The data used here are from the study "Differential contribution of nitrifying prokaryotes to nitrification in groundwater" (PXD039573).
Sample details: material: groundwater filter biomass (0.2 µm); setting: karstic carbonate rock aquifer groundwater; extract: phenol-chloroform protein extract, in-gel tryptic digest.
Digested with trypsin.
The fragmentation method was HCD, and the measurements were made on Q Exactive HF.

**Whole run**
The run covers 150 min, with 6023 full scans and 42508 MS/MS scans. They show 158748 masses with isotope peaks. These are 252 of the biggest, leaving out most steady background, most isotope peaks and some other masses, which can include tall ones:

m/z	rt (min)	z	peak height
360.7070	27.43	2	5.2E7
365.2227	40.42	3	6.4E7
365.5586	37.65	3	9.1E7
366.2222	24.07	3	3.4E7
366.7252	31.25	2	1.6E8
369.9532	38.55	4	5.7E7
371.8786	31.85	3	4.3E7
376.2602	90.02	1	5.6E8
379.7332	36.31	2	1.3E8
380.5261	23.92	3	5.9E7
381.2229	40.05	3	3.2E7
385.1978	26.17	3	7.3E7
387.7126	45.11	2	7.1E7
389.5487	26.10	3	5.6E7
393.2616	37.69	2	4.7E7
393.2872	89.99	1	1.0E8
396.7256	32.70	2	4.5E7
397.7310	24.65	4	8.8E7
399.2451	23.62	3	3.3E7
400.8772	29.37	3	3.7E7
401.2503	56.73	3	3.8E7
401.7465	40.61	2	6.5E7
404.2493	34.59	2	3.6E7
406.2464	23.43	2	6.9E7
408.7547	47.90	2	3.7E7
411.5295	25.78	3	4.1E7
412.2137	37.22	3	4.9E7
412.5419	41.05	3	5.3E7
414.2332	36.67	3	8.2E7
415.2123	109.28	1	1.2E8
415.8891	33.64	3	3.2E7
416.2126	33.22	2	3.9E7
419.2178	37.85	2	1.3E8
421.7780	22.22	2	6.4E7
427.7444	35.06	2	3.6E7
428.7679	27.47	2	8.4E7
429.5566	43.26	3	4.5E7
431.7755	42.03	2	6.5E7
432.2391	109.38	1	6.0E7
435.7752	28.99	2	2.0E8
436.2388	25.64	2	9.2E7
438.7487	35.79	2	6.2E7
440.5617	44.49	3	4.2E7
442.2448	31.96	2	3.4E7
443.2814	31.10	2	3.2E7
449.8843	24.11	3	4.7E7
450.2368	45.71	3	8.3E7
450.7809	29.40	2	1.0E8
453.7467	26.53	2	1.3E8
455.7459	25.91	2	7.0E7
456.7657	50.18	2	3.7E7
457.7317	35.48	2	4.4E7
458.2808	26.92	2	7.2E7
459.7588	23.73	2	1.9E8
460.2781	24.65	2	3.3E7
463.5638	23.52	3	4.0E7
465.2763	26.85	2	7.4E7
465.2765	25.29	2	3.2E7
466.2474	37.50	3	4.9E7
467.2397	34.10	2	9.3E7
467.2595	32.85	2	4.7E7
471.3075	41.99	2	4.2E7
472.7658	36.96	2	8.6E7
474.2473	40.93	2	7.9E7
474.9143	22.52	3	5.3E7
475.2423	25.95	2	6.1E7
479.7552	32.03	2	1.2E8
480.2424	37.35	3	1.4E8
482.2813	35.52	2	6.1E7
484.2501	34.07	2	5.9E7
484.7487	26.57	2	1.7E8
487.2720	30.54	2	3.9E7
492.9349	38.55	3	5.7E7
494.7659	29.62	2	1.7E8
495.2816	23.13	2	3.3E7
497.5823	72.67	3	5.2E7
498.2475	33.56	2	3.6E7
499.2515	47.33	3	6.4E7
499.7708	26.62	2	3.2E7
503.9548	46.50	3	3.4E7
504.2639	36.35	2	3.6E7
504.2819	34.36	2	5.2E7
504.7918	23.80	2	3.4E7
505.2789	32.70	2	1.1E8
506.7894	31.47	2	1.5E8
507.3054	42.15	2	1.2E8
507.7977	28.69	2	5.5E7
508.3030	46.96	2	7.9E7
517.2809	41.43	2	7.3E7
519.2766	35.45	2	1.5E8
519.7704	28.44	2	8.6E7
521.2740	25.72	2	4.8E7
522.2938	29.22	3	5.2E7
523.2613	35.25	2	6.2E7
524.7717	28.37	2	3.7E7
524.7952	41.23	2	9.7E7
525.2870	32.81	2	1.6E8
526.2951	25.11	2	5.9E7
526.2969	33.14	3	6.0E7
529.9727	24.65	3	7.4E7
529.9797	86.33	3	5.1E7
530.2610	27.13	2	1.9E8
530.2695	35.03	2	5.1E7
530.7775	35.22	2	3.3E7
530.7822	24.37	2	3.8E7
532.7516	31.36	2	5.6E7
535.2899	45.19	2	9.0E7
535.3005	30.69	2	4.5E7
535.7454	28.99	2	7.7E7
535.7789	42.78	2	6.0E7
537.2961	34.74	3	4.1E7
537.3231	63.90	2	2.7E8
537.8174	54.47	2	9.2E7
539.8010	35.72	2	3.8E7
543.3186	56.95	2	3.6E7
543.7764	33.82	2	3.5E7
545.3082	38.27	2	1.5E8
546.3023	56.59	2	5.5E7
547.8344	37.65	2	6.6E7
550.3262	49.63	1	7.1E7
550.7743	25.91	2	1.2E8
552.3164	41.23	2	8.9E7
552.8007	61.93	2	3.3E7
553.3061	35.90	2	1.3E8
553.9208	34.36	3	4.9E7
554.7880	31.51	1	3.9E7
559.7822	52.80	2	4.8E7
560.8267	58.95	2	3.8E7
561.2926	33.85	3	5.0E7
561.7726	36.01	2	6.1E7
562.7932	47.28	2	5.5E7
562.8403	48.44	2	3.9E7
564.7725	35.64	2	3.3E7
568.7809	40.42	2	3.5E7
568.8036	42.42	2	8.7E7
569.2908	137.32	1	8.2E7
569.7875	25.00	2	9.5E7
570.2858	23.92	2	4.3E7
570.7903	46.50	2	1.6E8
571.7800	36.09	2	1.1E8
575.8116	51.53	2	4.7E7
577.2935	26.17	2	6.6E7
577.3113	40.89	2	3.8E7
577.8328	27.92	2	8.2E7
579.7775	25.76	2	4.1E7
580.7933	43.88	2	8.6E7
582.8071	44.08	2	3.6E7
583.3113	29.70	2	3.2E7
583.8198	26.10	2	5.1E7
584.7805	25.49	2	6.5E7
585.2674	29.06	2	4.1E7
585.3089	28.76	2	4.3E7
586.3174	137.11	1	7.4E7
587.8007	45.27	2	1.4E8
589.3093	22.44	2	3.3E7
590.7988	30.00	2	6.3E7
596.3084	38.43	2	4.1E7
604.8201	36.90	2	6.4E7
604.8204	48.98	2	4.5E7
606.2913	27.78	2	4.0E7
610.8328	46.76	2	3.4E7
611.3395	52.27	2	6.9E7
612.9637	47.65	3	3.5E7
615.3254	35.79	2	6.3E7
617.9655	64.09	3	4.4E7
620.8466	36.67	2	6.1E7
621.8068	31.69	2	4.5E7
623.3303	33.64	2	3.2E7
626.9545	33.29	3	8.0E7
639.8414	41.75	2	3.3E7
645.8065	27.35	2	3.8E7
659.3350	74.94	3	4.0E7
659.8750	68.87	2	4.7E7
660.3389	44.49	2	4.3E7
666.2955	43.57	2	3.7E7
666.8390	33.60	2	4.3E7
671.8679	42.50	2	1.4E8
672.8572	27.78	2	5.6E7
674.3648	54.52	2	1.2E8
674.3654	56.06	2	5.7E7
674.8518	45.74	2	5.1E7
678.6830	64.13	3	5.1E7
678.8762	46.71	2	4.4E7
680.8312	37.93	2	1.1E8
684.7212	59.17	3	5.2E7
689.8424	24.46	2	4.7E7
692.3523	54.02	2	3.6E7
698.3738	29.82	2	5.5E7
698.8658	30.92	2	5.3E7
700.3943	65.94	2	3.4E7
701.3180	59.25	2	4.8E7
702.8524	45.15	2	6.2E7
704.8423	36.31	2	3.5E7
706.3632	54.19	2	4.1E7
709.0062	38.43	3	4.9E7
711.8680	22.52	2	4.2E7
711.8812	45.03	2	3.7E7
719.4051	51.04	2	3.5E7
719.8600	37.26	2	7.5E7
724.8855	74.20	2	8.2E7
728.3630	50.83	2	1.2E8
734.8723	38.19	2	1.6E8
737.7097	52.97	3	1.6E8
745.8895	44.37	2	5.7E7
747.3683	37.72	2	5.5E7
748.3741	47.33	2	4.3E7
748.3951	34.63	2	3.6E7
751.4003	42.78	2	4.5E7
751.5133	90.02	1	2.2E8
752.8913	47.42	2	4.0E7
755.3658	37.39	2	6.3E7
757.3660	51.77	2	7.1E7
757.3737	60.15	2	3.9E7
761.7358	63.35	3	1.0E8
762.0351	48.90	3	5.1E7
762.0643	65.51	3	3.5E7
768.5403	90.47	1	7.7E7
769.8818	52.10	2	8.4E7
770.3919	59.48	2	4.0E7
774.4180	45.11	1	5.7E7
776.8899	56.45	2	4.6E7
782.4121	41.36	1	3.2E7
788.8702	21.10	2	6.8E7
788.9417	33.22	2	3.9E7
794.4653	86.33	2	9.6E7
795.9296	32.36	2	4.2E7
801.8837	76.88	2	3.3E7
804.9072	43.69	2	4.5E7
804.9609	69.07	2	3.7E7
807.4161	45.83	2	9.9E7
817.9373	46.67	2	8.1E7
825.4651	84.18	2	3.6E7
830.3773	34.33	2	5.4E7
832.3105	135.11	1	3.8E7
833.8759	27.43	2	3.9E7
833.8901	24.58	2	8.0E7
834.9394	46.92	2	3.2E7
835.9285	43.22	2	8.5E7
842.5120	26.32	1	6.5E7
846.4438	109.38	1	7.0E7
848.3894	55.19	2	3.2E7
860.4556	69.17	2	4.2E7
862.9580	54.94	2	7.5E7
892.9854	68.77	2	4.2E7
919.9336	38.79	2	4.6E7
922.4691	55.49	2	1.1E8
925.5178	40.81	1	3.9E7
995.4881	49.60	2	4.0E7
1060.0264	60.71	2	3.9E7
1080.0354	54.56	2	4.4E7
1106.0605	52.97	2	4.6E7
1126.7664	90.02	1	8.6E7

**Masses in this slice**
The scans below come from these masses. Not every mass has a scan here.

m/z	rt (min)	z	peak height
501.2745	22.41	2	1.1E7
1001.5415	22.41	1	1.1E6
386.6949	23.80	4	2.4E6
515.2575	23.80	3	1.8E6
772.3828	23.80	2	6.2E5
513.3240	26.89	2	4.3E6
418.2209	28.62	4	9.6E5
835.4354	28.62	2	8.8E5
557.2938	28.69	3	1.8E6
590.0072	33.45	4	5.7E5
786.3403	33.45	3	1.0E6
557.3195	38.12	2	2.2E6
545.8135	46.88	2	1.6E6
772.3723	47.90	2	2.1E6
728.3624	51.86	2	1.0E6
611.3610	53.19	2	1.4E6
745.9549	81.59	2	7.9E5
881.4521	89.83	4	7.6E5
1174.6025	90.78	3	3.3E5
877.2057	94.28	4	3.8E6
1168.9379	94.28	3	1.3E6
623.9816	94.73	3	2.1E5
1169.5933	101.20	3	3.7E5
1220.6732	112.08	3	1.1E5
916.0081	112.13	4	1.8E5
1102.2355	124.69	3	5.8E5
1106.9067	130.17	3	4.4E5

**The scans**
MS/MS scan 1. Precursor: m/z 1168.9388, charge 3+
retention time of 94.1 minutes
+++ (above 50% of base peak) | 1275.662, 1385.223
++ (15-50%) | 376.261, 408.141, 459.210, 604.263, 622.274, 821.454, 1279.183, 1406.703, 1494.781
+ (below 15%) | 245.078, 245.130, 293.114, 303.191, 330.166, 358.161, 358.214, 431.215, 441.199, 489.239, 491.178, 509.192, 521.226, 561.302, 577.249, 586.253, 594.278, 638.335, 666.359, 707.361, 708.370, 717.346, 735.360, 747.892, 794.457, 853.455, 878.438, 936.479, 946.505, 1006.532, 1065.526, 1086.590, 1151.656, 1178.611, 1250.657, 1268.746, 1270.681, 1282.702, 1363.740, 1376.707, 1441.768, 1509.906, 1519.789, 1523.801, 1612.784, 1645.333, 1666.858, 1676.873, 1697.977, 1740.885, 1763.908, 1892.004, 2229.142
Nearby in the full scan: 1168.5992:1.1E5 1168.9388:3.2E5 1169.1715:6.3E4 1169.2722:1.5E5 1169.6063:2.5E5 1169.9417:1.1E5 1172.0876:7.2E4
Peptide matches:
1) TLDEYIPDPVRPTDQPFLMPIEDIFSIEGR at M+1 (0.90)
What each peak is: int. DE 245.08, int. PF 245.13, int. EY 293.11, b3 330.17, int. LDE 358.16, int. PFL 358.21, int. DEY 408.14, a4 431.22, b4-18 441.20, b4 459.21, int. YIPD 489.24, int. LDEY 521.23, y5 561.30, a5 594.28, b5-18 604.26, b5 622.27, y11(2+) 638.34, int. PVRPTD 666.36, a6 707.36, y6 708.37, b6-18 717.35, b6 735.36, y7 821.45, y8 936.48, y9 1065.53, y10 1178.61, y11 1275.66, y12 1406.70, y13 1519.79, b14 1612.78, y14 1666.86, y15 1763.91

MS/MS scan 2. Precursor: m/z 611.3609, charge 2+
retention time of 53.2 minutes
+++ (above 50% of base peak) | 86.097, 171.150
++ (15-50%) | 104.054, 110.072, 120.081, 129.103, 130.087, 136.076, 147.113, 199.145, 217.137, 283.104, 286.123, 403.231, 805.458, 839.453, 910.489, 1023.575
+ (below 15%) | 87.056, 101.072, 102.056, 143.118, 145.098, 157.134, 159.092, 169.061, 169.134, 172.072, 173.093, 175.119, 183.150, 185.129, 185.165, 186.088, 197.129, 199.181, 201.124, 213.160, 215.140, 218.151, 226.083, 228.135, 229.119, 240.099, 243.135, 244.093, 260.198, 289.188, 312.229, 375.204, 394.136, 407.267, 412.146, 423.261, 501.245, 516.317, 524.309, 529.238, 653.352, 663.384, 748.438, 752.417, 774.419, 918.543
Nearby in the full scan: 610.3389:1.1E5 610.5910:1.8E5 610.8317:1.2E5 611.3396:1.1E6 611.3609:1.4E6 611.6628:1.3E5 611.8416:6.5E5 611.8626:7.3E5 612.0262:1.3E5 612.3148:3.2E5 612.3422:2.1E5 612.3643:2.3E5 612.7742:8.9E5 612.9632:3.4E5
Peptide matches:
1) VVIASVETYLK (0.99)
What each peak is: L/I immonium 86.10, E immonium 102.06, y1-18 129.10, y1-17 130.09, Y immonium 136.08, y1 147.11, int. IA-28 157.13, a2 171.15, int. IA 185.13, int. VI-28 185.17, b2 199.15, int. VE-28 201.12, int. VI 213.16, int. VE 229.12, y2 260.20, b3 312.23, y3 423.26, y4 524.31, y5 653.35, y6 752.42, y7 839.45, y8 910.49, y9 1023.58

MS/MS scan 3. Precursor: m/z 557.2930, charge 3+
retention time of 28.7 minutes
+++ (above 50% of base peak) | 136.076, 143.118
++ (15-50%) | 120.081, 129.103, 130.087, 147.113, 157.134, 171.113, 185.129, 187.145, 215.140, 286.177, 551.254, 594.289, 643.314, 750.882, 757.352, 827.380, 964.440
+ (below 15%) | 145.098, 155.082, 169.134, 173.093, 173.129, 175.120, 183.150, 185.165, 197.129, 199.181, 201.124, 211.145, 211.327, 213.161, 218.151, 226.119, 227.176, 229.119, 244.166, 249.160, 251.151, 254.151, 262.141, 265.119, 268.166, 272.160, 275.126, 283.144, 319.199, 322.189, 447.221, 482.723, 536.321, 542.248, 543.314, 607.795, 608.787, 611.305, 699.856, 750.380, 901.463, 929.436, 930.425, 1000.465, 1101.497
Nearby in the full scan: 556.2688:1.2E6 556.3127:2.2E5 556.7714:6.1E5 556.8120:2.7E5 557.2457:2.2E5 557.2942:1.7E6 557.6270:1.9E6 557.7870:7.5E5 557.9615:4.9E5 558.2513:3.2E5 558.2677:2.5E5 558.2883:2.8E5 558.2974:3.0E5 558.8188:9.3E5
Peptide matches:
1) GITIALHHSEYETAK (0.99)
What each peak is: y1-18 129.10, y1-17 130.09, Y immonium 136.08, a2 143.12, int. TA-28 145.10, y1 147.11, int. TA-18 155.08, int. IA-28 157.13, b2 171.11, int. TA 173.09, int. IA 185.13, int. IT-28 187.15, int. IT-18 197.13, y2-17 201.12, int. IT 215.14, y2 218.15, a3 244.17, int. LH 251.15, b3-18 254.15, int. TIA-18 268.17, b3 272.16, int. HH 275.13, int. TIA 286.18, y3 319.20, int. ALH 322.19, y8(2+) 482.72, y9-18(2+) 542.25, y9(2+) 551.25, y10(2+) 607.80, y5 611.31, y11(2+) 643.31, y12(2+) 699.86, y13(2+) 750.38, y13(2+) iso1 750.88, y7 827.38, y8 964.44, y9 1101.50

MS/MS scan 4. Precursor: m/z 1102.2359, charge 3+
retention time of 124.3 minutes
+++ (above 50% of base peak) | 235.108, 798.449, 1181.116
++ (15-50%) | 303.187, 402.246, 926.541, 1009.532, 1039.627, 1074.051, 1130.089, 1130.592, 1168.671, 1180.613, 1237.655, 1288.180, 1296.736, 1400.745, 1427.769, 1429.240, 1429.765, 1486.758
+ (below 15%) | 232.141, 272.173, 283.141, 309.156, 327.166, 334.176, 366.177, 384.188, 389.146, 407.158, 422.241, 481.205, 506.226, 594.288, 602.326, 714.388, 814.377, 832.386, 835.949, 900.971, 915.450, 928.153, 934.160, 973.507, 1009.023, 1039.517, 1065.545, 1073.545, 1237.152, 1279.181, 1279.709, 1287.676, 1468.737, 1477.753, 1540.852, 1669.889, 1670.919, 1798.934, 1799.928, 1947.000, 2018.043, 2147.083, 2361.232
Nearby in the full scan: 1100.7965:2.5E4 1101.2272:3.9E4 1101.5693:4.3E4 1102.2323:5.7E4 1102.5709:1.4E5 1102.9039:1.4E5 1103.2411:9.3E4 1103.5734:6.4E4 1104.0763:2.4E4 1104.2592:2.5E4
Peptide matches:
1) SFVDGPQTITLEAFEELMNE[Methyl]LKPVAEAVGR (0.55)
What each peak is: y2 232.14, b2 235.11, int. GPQ 283.14, int. PQT-18 309.16, int. PQT 327.17, b3 334.18, int. GPQT 384.19, y4 402.25, b5 506.23, y6 602.33, y13(2+) 714.39, y8 798.45, b8-18 814.38, b8 832.39, y9 926.54, y17(2+) 973.51, y18(2+) 1009.02, y18(2+) iso1 1009.53, y10 1039.63, y19(2+) 1073.55, y19(2+) iso1 1074.05, y20(2+) 1130.09, y20(2+) iso1 1130.59, y21(2+) 1180.61, y21(2+) iso1 1181.12, y22(2+) 1237.15, y22(2+) iso1 1237.66, y12-17 1279.71, y23(2+) 1287.68, y23(2+) iso1 1288.18, y12 1296.74, y13 1427.77, y27-17(2+) 1477.75, y14 1540.85, y15 1669.89, y16 1798.93, y16 iso1 1799.93

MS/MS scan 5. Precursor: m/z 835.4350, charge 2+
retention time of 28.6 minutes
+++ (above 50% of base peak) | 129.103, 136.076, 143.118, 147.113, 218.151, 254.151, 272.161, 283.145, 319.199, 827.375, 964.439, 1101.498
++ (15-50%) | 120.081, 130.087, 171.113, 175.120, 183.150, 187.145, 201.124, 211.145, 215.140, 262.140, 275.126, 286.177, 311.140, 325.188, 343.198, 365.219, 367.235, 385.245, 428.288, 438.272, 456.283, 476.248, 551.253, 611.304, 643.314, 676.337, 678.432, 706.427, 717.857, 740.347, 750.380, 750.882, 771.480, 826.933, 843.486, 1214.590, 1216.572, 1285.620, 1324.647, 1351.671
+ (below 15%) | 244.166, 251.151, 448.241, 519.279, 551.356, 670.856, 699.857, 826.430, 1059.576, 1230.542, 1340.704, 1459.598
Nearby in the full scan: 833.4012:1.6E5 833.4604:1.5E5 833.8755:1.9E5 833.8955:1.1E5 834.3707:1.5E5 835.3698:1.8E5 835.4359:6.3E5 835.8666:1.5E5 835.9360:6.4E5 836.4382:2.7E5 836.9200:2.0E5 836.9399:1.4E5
Same neutral mass as scan 3, at another charge and at about the same time. Shared peaks include scan 3's y5, y7, y8, y9, y9(2+), y11(2+), y12(2+) and y13(2+).
Peptide matches:
1) GITIALHHSEYETAK (0.99)
What each peak is: y1-18 129.10, y1-17 130.09, Y immonium 136.08, a2 143.12, y1 147.11, b2 171.11, int. IT-28 187.15, y2-17 201.12, int. IT 215.14, y2 218.15, a3 244.17, int. LH 251.15, b3-18 254.15, b3 272.16, int. HH 275.13, int. TIA 286.18, y3 319.20, b4-18 367.24, b4 385.25, a5 428.29, b5-18 438.27, y4 448.24, b5 456.28, y9(2+) 551.25, b6-18 551.36, y5 611.30, y11(2+) 643.31, b12(2+) 676.34, a7 678.43, y12(2+) 699.86, b7 706.43, b13-18(2+) 717.86, y6 740.35, y13(2+) 750.38, y13(2+) iso1 750.88, prec-18(2+) 826.43, prec-18(2+) iso1 826.93, y7 827.38, b8 843.49, y8 964.44, y9 1101.50, y10 1214.59, y11 1285.62, b12 1351.67

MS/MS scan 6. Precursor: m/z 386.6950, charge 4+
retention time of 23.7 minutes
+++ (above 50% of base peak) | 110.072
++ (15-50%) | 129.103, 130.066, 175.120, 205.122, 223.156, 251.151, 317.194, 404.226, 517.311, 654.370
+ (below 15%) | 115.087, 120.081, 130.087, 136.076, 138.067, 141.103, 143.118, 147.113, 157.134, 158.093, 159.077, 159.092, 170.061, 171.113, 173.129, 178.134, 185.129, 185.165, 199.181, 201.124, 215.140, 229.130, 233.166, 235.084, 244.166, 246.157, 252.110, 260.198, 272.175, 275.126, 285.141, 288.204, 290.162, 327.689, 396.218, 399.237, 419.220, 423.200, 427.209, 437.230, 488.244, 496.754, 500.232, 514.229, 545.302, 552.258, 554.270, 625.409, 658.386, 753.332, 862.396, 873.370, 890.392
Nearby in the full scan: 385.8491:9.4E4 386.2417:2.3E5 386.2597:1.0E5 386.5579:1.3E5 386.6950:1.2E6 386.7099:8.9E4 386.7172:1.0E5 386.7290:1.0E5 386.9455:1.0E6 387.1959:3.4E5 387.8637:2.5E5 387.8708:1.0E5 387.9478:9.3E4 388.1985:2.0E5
Peptide matches:
1) HLWDSNHHLSAAR (0.99)
What each peak is: H immonium 110.07, y1-17 158.09, int. SA 159.08, W immonium 159.09, int. LS-28 173.13, y1 175.12, int. LS 201.12, a2 223.16, y2-17 229.13, y2 246.16, b2 251.15, int. NH 252.11, int. HH 275.13, y3 317.19, y6(2+) 327.69, y7(2+) 396.22, y4 404.23, b3-18 419.22, b3 437.23, y9-17(2+) 488.24, y9(2+) 496.75, b8(2+) 514.23, y5 517.31, b4 552.26, y10(2+) 554.27, y6 654.37, b6 753.33, a7 862.40, b7-17 873.37, b7 890.39

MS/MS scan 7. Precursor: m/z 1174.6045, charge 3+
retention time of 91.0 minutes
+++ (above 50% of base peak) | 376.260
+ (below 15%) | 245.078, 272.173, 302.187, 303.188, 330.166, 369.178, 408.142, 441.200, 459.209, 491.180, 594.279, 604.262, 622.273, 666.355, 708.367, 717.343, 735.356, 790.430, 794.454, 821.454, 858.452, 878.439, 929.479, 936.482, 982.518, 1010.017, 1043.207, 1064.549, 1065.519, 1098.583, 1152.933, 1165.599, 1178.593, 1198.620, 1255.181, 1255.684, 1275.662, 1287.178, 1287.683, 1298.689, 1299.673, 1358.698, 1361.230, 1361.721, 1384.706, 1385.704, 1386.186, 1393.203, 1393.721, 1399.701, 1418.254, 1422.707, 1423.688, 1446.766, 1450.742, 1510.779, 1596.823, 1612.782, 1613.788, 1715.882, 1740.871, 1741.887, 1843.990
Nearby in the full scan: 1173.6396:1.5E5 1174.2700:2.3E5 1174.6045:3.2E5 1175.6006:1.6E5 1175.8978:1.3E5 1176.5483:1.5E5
Peptide matches:
1) TLDEYIPDPVRPTDQPFLM[Oxidation]PIEDIFSIEGR at M+2 (0.90)
What each peak is: b3 330.17, int. DEY 408.14, b4-18 441.20, b4 459.21, a5 594.28, b5-18 604.26, b5 622.27, int. PVRPTD 666.36, y6 708.37, b6-18 717.34, b6 735.36, y7 821.45, y8 936.48, y9 1065.52, y10 1178.59, y11 1275.66, y22(2+) 1287.18, y22(2+) iso1 1287.68, b11 1299.67, y12-64 1358.70, y24-17(2+) 1384.71, y24(2+) 1393.20, y12 1422.71, b14 1612.78, b14 iso1 1613.79, b15 1740.87, b15 iso1 1741.89

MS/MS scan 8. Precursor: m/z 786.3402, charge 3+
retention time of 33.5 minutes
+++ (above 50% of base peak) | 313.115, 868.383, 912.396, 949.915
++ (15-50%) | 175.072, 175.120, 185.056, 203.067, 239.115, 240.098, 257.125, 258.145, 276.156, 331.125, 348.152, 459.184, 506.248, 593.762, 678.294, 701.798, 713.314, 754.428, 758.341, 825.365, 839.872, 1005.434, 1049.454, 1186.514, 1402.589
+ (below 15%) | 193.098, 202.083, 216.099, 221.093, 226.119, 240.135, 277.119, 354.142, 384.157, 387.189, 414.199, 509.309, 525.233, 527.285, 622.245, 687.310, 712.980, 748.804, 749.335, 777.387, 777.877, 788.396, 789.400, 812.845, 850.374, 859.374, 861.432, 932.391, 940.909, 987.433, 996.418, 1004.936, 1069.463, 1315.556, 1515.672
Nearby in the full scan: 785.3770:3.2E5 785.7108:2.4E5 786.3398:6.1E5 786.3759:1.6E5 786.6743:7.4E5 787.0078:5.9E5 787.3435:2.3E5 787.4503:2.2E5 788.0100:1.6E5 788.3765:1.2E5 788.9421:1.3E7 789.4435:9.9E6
Peptide matches:
1) DSQQYGYLSEHHSFGDTEEK (0.99)
What each peak is: a2 175.07, b2-18 185.06, int. YG-28 193.10, b2 203.07, int. SQ 216.10, int. YG 221.09, int. QQ 257.13, y2-18 258.15, y2 276.16, b3-18 313.12, b3 331.13, int. SEH 354.14, int. YGY 384.16, y3-18 387.19, b4 459.18, y4 506.25, y9(2+) 525.23, y10(2+) 593.76, b5 622.25, y6 678.29, y12(2+) 701.80, y13-18(2+) 749.34, y13(2+) 758.34, y7 825.37, y14(2+) 839.87, y15-18(2+) 859.37, y15(2+) 868.38, y8 912.40, y16-18(2+) 940.91, y16(2+) 949.92, y17-18(2+) 1004.94, y17-17(2+) 1005.43, y9 1049.45, y18-17(2+) 1069.46, y10 1186.51, y11 1315.56, y12 1402.59, y13 1515.67

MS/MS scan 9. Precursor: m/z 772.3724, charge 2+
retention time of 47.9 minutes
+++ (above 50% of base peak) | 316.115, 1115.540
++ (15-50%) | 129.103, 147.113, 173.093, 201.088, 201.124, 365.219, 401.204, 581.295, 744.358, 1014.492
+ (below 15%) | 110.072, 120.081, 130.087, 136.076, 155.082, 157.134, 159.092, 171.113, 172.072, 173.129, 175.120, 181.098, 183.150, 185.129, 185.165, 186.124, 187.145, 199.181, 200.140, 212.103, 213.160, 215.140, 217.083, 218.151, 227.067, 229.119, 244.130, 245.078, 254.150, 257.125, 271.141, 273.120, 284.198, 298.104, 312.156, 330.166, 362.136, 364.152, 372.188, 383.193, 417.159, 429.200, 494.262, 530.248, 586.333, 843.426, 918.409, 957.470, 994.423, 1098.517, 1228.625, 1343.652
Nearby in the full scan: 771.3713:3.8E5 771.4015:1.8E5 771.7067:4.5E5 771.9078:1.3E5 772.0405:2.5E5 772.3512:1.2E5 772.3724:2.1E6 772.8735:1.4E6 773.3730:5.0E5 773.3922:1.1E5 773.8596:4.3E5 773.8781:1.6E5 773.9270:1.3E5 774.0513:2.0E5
Peptide matches:
1) AEDITGNVYSEFAK (0.99)
What each peak is: F immonium 120.08, y1-18 129.10, y1-17 130.09, Y immonium 136.08, y1 147.11, int. GN 172.07, a2 173.09, int. IT-28 187.15, y2-18 200.14, b2 201.09, y2-17 201.12, int. IT 215.14, int. SE 217.08, y2 218.15, int. ED-18 227.07, int. DI 229.12, int. ED 245.08, int. GNV 271.14, int. TGN 273.12, b3-18 298.10, int. DIT-18 312.16, b3 316.12, int. DIT 330.17, int. SEF 364.15, y3 365.22, int. TGNV 372.19, a4 401.20, b4 429.20, y4 494.26, b5 530.25, y5 581.30, y6 744.36, y7 843.43, y8 957.47, y9 1014.49, y10-17 1098.52, y10 1115.54, y11 1228.63, y12 1343.65

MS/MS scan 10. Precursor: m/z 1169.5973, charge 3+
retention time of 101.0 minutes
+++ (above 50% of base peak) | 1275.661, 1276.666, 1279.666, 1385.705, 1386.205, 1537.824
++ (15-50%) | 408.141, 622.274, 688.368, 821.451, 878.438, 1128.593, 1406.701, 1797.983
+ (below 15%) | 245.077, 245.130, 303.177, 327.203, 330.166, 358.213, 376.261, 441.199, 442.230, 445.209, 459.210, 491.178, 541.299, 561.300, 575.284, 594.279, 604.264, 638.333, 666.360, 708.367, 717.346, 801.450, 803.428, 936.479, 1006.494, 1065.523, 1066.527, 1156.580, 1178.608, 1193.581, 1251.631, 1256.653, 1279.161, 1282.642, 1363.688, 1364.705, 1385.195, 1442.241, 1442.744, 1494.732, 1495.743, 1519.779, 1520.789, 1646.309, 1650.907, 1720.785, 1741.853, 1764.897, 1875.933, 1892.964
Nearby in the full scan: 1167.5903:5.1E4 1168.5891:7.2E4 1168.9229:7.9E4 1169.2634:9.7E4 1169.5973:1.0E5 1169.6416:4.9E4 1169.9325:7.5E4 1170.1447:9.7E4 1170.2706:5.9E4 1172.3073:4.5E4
Peptide matches:
1) TLDEYIPDPVRPTDQPFLMPIEDIFSIEGR at M+3 (0.50)
2) TLDEYIPDPVRPTDQ[Deamidated]PFLMPIEDIFSIEGR at M+2 (0.40)
The 1 Da shift has two readings: isotope or deamidation.
What each peak is for the leading candidate: b3 330.17, int. PFL 358.21, int. DEY 408.14, b4-18 441.20, b4 459.21, y5 561.30, a5 594.28, b5-18 604.26, b5 622.27, y11(2+) 638.33, int. PVRPTD 666.36, y6 708.37, b6-18 717.35, y7 821.45, y8 936.48, y9 1065.52, y9 iso1 1066.53, y10 1178.61, y11 1275.66, y11 iso1 1276.67, y22(2+) 1279.16, y22(2+) iso1 1279.67, b11-17 1282.64, y24(2+) 1385.20, y24(2+) iso1 1385.71, y24(2+) iso2 1386.21, y12 1406.70, y13 1519.78, y13 iso1 1520.79

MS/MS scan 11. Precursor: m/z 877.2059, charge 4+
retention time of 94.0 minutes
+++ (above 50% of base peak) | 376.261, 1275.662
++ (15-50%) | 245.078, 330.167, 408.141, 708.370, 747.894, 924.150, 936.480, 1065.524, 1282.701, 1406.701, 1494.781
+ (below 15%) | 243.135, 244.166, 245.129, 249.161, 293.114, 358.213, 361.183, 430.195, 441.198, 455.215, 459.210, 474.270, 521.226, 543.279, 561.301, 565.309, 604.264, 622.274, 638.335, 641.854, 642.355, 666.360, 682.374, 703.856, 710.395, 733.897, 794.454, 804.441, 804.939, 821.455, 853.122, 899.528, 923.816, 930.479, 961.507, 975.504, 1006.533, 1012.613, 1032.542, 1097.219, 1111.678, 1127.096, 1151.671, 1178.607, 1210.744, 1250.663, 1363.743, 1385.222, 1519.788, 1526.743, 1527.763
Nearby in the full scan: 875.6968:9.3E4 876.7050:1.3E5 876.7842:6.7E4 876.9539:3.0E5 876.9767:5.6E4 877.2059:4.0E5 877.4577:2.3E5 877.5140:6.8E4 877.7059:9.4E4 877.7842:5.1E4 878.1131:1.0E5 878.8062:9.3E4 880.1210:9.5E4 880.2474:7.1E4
Peptide matches:
1) TLDEYIPDPVRPTDQPFLMPIEDIFSIEGR at M+2 (0.90)
What each peak is: int. IE 243.14, int. DE 245.08, int. PF 245.13, int. EY 293.11, b3 330.17, int. PFL 358.21, y3 361.18, int. DEY 408.14, b4-18 441.20, int. PIED 455.22, b4 459.21, y4 474.27, int. LDEY 521.23, y5 561.30, int. PDPVR 565.31, b5-18 604.26, b5 622.27, y11(2+) 638.34, int. PVRPTD 666.36, y12(2+) 703.86, y6 708.37, y7 821.46, y8 936.48, y25(3+) 961.51, y9 1065.52, y28(3+) 1097.22, y10 1178.61, y11 1275.66, y12 1406.70, y13 1519.79

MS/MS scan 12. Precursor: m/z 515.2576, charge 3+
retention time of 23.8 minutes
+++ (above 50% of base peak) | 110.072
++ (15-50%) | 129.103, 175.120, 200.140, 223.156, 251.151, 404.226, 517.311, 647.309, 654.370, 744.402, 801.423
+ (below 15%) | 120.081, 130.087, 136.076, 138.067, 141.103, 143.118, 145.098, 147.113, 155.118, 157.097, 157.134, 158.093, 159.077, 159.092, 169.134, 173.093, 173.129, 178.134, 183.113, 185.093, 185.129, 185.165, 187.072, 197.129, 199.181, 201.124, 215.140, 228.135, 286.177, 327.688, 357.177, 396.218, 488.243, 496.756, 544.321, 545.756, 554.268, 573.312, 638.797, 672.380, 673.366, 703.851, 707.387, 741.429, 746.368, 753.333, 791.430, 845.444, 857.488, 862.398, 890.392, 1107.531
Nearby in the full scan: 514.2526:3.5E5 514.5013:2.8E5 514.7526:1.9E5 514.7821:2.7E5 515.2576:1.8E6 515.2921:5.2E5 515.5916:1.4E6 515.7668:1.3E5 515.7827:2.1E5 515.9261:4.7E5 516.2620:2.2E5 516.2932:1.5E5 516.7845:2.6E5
Same neutral mass as scan 6, at another charge and at about the same time. The peaks in common include scan 6's y1, y4, y5, y6, y6(2+), y7(2+), y9(2+) and y10(2+).
Peptide matches:
1) HLWDSNHHLSAAR (0.99)
What each peak is: H immonium 110.07, y1-17 158.09, int. SA 159.08, W immonium 159.09, int. LS-28 173.13, y1 175.12, int. LS-18 183.11, int. LS 201.12, a2 223.16, b2 251.15, y6(2+) 327.69, y7(2+) 396.22, y4 404.23, y9-17(2+) 488.24, y9(2+) 496.76, y5 517.31, y10-17(2+) 545.76, y10(2+) 554.27, y11-17(2+) 638.80, y11(2+) 647.31, y6 654.37, y12(2+) 703.85, b6 753.33, y7 791.43, a7 862.40, b7 890.39, y10 1107.53

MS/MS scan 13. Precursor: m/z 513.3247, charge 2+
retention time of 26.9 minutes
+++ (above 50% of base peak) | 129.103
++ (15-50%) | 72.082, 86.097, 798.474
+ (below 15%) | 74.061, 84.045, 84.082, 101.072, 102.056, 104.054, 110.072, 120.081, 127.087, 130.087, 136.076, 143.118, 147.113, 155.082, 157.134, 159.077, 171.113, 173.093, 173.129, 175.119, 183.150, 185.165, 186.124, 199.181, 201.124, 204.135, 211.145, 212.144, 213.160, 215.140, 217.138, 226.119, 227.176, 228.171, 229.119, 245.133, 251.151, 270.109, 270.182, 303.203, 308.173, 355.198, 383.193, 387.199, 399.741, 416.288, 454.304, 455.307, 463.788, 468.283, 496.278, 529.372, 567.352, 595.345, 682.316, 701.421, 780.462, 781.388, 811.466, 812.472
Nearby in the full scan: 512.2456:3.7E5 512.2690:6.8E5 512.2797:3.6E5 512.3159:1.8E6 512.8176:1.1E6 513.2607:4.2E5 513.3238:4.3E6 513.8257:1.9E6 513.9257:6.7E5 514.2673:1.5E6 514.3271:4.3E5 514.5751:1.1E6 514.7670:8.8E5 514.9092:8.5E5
Peptide matches:
1) VKPGDILVGK (0.99)
What each peak is: V immonium 72.08, K-17 immonium 84.08, L/I immonium 86.10, y1-18 129.10, y1-17 130.09, y1 147.11, y2-18 186.12, y2 204.14, b2-17 211.15, b2 228.17, int. PGD 270.11, int. LVG 270.18, y3 303.20, int. PGDI 383.19, y8(2+) 399.74, y4 416.29, y9(2+) 463.79, int. PGDIL 496.28, y5 529.37, int. PGDILV 595.35, y7 701.42, y8-18 780.46, y8 798.47

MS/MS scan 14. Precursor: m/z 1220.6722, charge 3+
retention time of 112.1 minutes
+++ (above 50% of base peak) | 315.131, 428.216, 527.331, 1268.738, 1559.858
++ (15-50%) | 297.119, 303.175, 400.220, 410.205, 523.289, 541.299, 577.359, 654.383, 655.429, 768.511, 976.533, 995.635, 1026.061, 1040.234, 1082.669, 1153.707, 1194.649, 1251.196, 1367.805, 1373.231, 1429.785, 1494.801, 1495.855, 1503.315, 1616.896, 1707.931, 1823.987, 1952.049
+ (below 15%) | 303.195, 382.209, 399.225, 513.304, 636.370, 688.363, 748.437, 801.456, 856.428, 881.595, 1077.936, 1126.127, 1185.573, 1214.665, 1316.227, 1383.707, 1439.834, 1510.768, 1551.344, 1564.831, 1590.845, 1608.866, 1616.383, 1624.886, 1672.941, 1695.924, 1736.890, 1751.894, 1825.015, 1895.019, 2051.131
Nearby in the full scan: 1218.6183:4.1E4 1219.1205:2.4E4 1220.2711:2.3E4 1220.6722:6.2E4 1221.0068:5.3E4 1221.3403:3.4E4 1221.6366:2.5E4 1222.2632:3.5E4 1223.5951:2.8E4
Peptide matches:
1) EGQIILFIDELHTVVGAGAAEGAVDASNLLKPALAR at M+1 (0.99)
What each peak is: b3-18 297.12, b3 315.13, a4 400.22, b4-18 410.21, b4 428.22, a5 513.30, b5-18 523.29, y5 527.33, b5 541.30, y11(2+) 577.36, b6-18 636.37, b6 654.38, y6 655.43, y15(2+) 748.44, y7 768.51, b7 801.46, y8 881.60, y21(2+) 976.53, y9 995.64, y22(2+) 1026.06, y10 1082.67, y24(2+) 1126.13, y11 1153.71, y25(2+) 1194.65, prec-17(3+) 1214.67, y26(2+) 1251.20, y12 1268.74, y13 1367.81, y28(2+) 1373.23, y29(2+) 1429.79, y30-17(2+) 1494.80, y15 1495.86, y30(2+) 1503.32, y31-17(2+) 1551.34, y31(2+) 1559.86, b14-18 1590.85, b14 1608.87, y32(2+) 1616.38, y32(2+) iso1 1616.90, y16 1624.89, y33(2+) 1672.94, y17 1695.92, b15 1707.93, y19 1823.99, y20 1895.02, y21 1952.05, y22 2051.13

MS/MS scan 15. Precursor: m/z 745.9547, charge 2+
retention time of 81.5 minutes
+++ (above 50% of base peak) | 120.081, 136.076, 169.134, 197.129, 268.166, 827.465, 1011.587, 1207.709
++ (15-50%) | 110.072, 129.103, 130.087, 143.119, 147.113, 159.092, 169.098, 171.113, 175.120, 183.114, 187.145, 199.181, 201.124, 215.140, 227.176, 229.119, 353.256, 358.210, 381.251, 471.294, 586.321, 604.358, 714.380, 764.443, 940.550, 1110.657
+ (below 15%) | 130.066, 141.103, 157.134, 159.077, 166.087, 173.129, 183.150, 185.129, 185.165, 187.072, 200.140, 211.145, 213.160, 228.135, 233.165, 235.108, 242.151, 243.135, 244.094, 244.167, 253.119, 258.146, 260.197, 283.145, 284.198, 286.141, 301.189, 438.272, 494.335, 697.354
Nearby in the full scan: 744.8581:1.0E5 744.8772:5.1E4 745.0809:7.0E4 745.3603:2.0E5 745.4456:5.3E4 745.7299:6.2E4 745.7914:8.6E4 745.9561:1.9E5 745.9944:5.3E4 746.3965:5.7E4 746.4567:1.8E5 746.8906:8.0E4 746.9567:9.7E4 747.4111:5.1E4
Peptide matches:
1) IGIPVALLQDLGGPK (0.99)
What each peak is: y1-18 129.10, y1-17 130.09, a2 143.12, y1 147.11, b2 171.11, int. LGG 228.14, y2 244.17, int. GIP 268.17, b3 284.20, int. DLG 286.14, y3 301.19, a4 353.26, y4 358.21, b4 381.25, y5 471.29, int. PVALL 494.34, y6 586.32, y12(2+) 604.36, y7-17 697.35, y7 714.38, y8 827.47, y9 940.55, y10 1011.59, y11 1110.66, y12 1207.71

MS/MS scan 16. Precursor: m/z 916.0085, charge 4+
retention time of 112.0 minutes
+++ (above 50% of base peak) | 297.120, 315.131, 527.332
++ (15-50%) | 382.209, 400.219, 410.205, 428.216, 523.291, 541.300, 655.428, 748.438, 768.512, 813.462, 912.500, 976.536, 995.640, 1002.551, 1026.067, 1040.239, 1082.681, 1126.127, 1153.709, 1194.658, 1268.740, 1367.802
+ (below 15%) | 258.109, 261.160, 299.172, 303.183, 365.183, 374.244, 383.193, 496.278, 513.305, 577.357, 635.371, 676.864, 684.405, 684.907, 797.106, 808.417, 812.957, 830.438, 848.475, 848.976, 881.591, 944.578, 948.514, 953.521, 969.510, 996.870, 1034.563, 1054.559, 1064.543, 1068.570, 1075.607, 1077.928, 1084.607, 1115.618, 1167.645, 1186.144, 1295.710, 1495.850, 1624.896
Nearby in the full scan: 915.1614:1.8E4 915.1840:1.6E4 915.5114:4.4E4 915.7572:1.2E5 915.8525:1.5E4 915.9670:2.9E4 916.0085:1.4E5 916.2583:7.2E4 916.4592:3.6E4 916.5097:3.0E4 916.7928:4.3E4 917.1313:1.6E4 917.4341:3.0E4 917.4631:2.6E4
Peptide matches:
1) EGQIILFIDELHTVVGAGAAEGAVDASNLLKPALAR at M+2 (0.99)
What each peak is: int. AEG 258.11, int. LF 261.16, b3-18 297.12, int. GQI 299.17, b3 315.13, int. ILF 374.24, a4 400.22, b4-18 410.21, b4 428.22, a5 513.31, b5-18 523.29, y5 527.33, b5 541.30, y11(2+) 577.36, y6 655.43, y13(2+) 684.41, y13(2+) iso1 684.91, y15(2+) 748.44, y7 768.51, y16(2+) 812.96, y16(2+) iso1 813.46, y17(2+) 848.48, y17(2+) iso1 848.98, y8 881.59, y19(2+) 912.50, y29(3+) 953.52, y21(2+) 976.54, y9 995.64, y30(3+) 1002.55, y22(2+) 1026.07, y31(3+) 1040.24, y23(2+) 1075.61, y32(3+) 1077.93, y10 1082.68, y33(3+) 1115.62, y24(2+) 1126.13, y11 1153.71, y25-17(2+) 1186.14, y25(2+) 1194.66, y12 1268.74, y13 1367.80, y15 1495.85, y16 1624.90

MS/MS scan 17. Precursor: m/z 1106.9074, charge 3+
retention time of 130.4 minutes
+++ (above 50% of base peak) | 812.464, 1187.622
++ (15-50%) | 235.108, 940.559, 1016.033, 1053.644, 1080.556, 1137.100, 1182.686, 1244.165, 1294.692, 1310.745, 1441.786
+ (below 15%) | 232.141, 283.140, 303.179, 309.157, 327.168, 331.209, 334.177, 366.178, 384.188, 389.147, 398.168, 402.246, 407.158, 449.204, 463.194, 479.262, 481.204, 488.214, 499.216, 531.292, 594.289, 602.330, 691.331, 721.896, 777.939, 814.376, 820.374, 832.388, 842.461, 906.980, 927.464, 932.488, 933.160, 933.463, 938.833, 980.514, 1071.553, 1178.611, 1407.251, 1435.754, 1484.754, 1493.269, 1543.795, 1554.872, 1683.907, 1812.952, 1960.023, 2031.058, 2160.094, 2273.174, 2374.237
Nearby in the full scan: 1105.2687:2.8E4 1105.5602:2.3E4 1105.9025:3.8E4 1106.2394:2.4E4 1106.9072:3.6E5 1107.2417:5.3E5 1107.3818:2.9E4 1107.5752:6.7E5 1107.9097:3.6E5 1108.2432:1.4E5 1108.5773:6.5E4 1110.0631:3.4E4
Peptide matches:
1) SFVDGPQTITLEAFEELMNE[Methyl]LKPVAE[Methyl]AVGR (0.60)
2) SFVDGPQTITLEAFEELMNE[Methyl]LK[Methyl]PVAEAVGR (0.15)
Too few site-determining ions to place the modification firmly.
What each peak is for the leading candidate: y2 232.14, b2 235.11, int. GPQ 283.14, int. PQT-18 309.16, int. PQT 327.17, y3 331.21, b3 334.18, int. GPQT 384.19, int. MNE[Methyl] 389.15, int. DGPQ 398.17, y4 402.25, b4 449.20, b5-18 488.21, y14(2+) 777.94, y8 812.46, b8-18 814.38, b8 832.39, y15(2+) 842.46, y16(2+) 906.98, b9-18 927.46, y9 940.56, y17(2+) 980.51, y18(2+) 1016.03, y10 1053.64, y19-18(2+) 1071.55, y19(2+) 1080.56, y20(2+) 1137.10, y21-18(2+) 1178.61, y21(2+) 1187.62, y22(2+) 1244.17, y23(2+) 1294.69, y12 1310.75, y25(2+) 1407.25, y26(2+) 1435.75, y13 1441.79, y27-17(2+) 1484.75, y27(2+) 1493.27, y14 1554.87, y15 1683.91, y16 1812.95, y17 1960.02, y18 2031.06, y19 2160.09, y20 2273.17, y21 2374.24

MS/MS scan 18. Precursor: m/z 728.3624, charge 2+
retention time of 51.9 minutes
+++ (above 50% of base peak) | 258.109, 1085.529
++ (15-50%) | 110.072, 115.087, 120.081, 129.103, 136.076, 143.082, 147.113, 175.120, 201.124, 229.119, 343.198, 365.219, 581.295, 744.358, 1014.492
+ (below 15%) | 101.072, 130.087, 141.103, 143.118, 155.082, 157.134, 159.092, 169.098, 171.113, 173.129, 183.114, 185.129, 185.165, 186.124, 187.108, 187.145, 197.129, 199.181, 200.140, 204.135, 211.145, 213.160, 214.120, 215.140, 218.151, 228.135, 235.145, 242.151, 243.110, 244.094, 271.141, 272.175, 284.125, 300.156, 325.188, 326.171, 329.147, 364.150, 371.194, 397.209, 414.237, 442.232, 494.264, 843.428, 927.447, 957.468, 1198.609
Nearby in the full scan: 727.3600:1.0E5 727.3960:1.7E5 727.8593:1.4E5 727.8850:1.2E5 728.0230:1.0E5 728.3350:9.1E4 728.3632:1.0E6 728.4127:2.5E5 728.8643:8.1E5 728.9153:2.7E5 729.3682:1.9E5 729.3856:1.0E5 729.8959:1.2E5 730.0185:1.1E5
Peptide matches:
1) AEGIAGNVYSEFAK (0.75)
What each peak is: F immonium 120.08, y1-18 129.10, y1-17 130.09, Y immonium 136.08, int. GI-28 143.12, y1 147.11, int. IA-28 157.13, int. GI 171.11, int. IA 185.13, int. NV-28 186.12, y2-18 200.14, y2-17 201.12, int. NV 214.12, y2 218.15, int. GIA 242.15, int. AGN 243.11, b3 258.11, int. GNV 271.14, int. EGI 300.16, a4 343.20, int. SEF 364.15, y3 365.22, b4 371.19, a5 414.24, b5 442.23, y4 494.26, y5 581.30, y6 744.36, y7 843.43, y8 957.47, y9 1014.49, y10 1085.53, y11 1198.61

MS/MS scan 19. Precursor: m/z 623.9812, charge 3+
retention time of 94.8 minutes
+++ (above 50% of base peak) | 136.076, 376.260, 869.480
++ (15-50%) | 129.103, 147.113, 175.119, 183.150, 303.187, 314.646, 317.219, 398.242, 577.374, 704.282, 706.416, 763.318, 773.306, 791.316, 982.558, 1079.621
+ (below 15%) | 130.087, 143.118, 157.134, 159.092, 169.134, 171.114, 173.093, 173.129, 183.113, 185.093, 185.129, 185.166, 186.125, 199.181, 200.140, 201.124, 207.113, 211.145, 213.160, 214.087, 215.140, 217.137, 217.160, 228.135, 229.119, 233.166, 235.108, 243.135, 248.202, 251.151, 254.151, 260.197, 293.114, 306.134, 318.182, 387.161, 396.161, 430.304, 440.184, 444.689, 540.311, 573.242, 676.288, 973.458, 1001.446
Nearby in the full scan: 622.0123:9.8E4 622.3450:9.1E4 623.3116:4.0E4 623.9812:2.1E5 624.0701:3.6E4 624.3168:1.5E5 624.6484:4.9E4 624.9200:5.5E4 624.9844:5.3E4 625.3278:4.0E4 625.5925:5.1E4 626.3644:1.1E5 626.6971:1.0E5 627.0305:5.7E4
Peptide matches:
1) DRDWMSPLYEFLGLK (0.99)
What each peak is: y1-18 129.10, y1-17 130.09, Y immonium 136.08, int. LG-28 143.12, y1 147.11, W immonium 159.09, int. LG 171.11, int. PL-28 183.15, int. SP 185.09, int. PL 211.15, y2 260.20, int. YE 293.11, y3 317.22, int. FLG 318.18, b3 387.16, b6(2+) 396.16, y4 430.30, int. YEF 440.18, b7(2+) 444.69, y9(2+) 540.31, b4 573.24, y5 577.37, a5 676.29, b5 704.28, y6 706.42, a6 763.32, b6-18 773.31, b6 791.32, y7 869.48, a8 973.46, y8 982.56, b8 1001.45, y9 1079.62

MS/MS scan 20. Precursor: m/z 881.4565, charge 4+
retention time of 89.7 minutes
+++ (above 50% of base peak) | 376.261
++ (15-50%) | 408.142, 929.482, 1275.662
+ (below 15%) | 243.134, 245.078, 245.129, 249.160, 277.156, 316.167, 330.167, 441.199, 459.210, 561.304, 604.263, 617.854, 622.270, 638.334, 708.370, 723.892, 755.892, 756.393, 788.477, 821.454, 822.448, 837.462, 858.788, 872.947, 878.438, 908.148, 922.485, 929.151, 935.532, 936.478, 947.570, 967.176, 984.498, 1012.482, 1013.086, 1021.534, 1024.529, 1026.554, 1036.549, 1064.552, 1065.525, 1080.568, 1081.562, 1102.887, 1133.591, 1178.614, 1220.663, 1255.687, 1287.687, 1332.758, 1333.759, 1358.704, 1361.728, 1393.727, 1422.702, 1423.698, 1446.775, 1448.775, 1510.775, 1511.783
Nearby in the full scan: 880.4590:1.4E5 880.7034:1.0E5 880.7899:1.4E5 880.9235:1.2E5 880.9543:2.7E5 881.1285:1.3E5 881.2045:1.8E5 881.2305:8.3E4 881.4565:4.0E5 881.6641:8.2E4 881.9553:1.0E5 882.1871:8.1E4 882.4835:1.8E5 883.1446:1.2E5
Peptide matches:
1) TLDEYIPDPVRPTDQPFLM[Oxidation]PIEDIFSIEGR at M+3 (0.85)
What each peak is: b3 330.17, int. DEY 408.14, b4-18 441.20, b4 459.21, y5 561.30, b5-18 604.26, b5 622.27, y11(2+) 638.33, y6 708.37, y7 821.45, y8 936.48, y9 1065.53, y10 1178.61, y11 1275.66, y12-64 1358.70, y12 1422.70, y12 iso1 1423.70

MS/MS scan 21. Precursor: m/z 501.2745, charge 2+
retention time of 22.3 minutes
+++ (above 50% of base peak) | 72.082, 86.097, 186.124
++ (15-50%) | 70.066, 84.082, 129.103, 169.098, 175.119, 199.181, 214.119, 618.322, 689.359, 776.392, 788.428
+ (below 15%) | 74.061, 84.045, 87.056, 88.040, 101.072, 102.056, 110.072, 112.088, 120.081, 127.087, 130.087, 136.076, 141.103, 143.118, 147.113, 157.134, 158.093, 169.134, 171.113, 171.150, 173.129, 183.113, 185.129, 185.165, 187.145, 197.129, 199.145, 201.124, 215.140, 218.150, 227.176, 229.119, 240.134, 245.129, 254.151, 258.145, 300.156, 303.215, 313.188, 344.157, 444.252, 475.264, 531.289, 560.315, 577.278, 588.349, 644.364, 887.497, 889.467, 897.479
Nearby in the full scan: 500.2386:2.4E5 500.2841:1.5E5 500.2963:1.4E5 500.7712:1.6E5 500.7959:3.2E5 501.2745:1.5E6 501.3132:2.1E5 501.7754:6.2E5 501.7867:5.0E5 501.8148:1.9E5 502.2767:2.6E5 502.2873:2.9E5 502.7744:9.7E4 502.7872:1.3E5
Peptide matches:
1) NVVASGLADR (0.99)
What each peak is: V immonium 72.08, L/I immonium 86.10, a1 87.06, D immonium 88.04, R-17 immonium 112.09, int. VA-28 143.12, int. LA-28 157.13, y1-17 158.09, int. VA 171.11, int. VV-28 171.15, y1 175.12, int. LA 185.13, a2 186.12, int. VV 199.15, b2 214.12, int. VAS-18 240.13, int. VAS 258.15, int. LAD 300.16, b3 313.19, y3-17 344.16, y9(2+) 444.25, y5 531.29, y6 618.32, y7 689.36, y8 788.43, y9 887.50

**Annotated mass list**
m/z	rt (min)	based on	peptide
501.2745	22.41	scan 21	NVVASGLADR
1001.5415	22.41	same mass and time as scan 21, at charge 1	NVVASGLADR
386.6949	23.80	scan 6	HLWDSNHHLSAAR
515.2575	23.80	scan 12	HLWDSNHHLSAAR
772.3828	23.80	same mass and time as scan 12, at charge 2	HLWDSNHHLSAAR
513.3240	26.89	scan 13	VKPGDILVGK
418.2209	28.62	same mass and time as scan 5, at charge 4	GITIALHHSEYETAK
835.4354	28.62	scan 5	GITIALHHSEYETAK
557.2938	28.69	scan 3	GITIALHHSEYETAK
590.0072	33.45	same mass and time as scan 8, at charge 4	DSQQYGYLSEHHSFGDTEEK
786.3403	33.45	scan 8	DSQQYGYLSEHHSFGDTEEK
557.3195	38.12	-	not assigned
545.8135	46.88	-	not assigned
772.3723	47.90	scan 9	AEDITGNVYSEFAK
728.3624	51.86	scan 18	AEGIAGNVYSEFAK (uncertain)
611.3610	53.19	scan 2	VVIASVETYLK
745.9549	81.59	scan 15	IGIPVALLQDLGGPK
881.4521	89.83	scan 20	TLDEYIPDPVRPTDQPFLM[Oxidation]PIEDIFSIEGR at M+3
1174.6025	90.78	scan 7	TLDEYIPDPVRPTDQPFLM[Oxidation]PIEDIFSIEGR at M+2
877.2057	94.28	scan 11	TLDEYIPDPVRPTDQPFLMPIEDIFSIEGR at M+2
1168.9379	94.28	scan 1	TLDEYIPDPVRPTDQPFLMPIEDIFSIEGR at M+1
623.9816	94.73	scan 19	DRDWMSPLYEFLGLK
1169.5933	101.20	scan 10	TLDEYIPDPVRPTDQPFLMPIEDIFSIEGR at M+3 (uncertain)
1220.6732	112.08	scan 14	EGQIILFIDELHTVVGAGAAEGAVDASNLLKPALAR at M+1
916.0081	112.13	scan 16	EGQIILFIDELHTVVGAGAAEGAVDASNLLKPALAR at M+2
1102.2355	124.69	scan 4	SFVDGPQTITLEAFEELMNE[Methyl]LKPVAEAVGR (uncertain)
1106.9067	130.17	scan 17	SFVDGPQTITLEAFEELMNE[Methyl]LKPVAE[Methyl]AVGR (uncertain)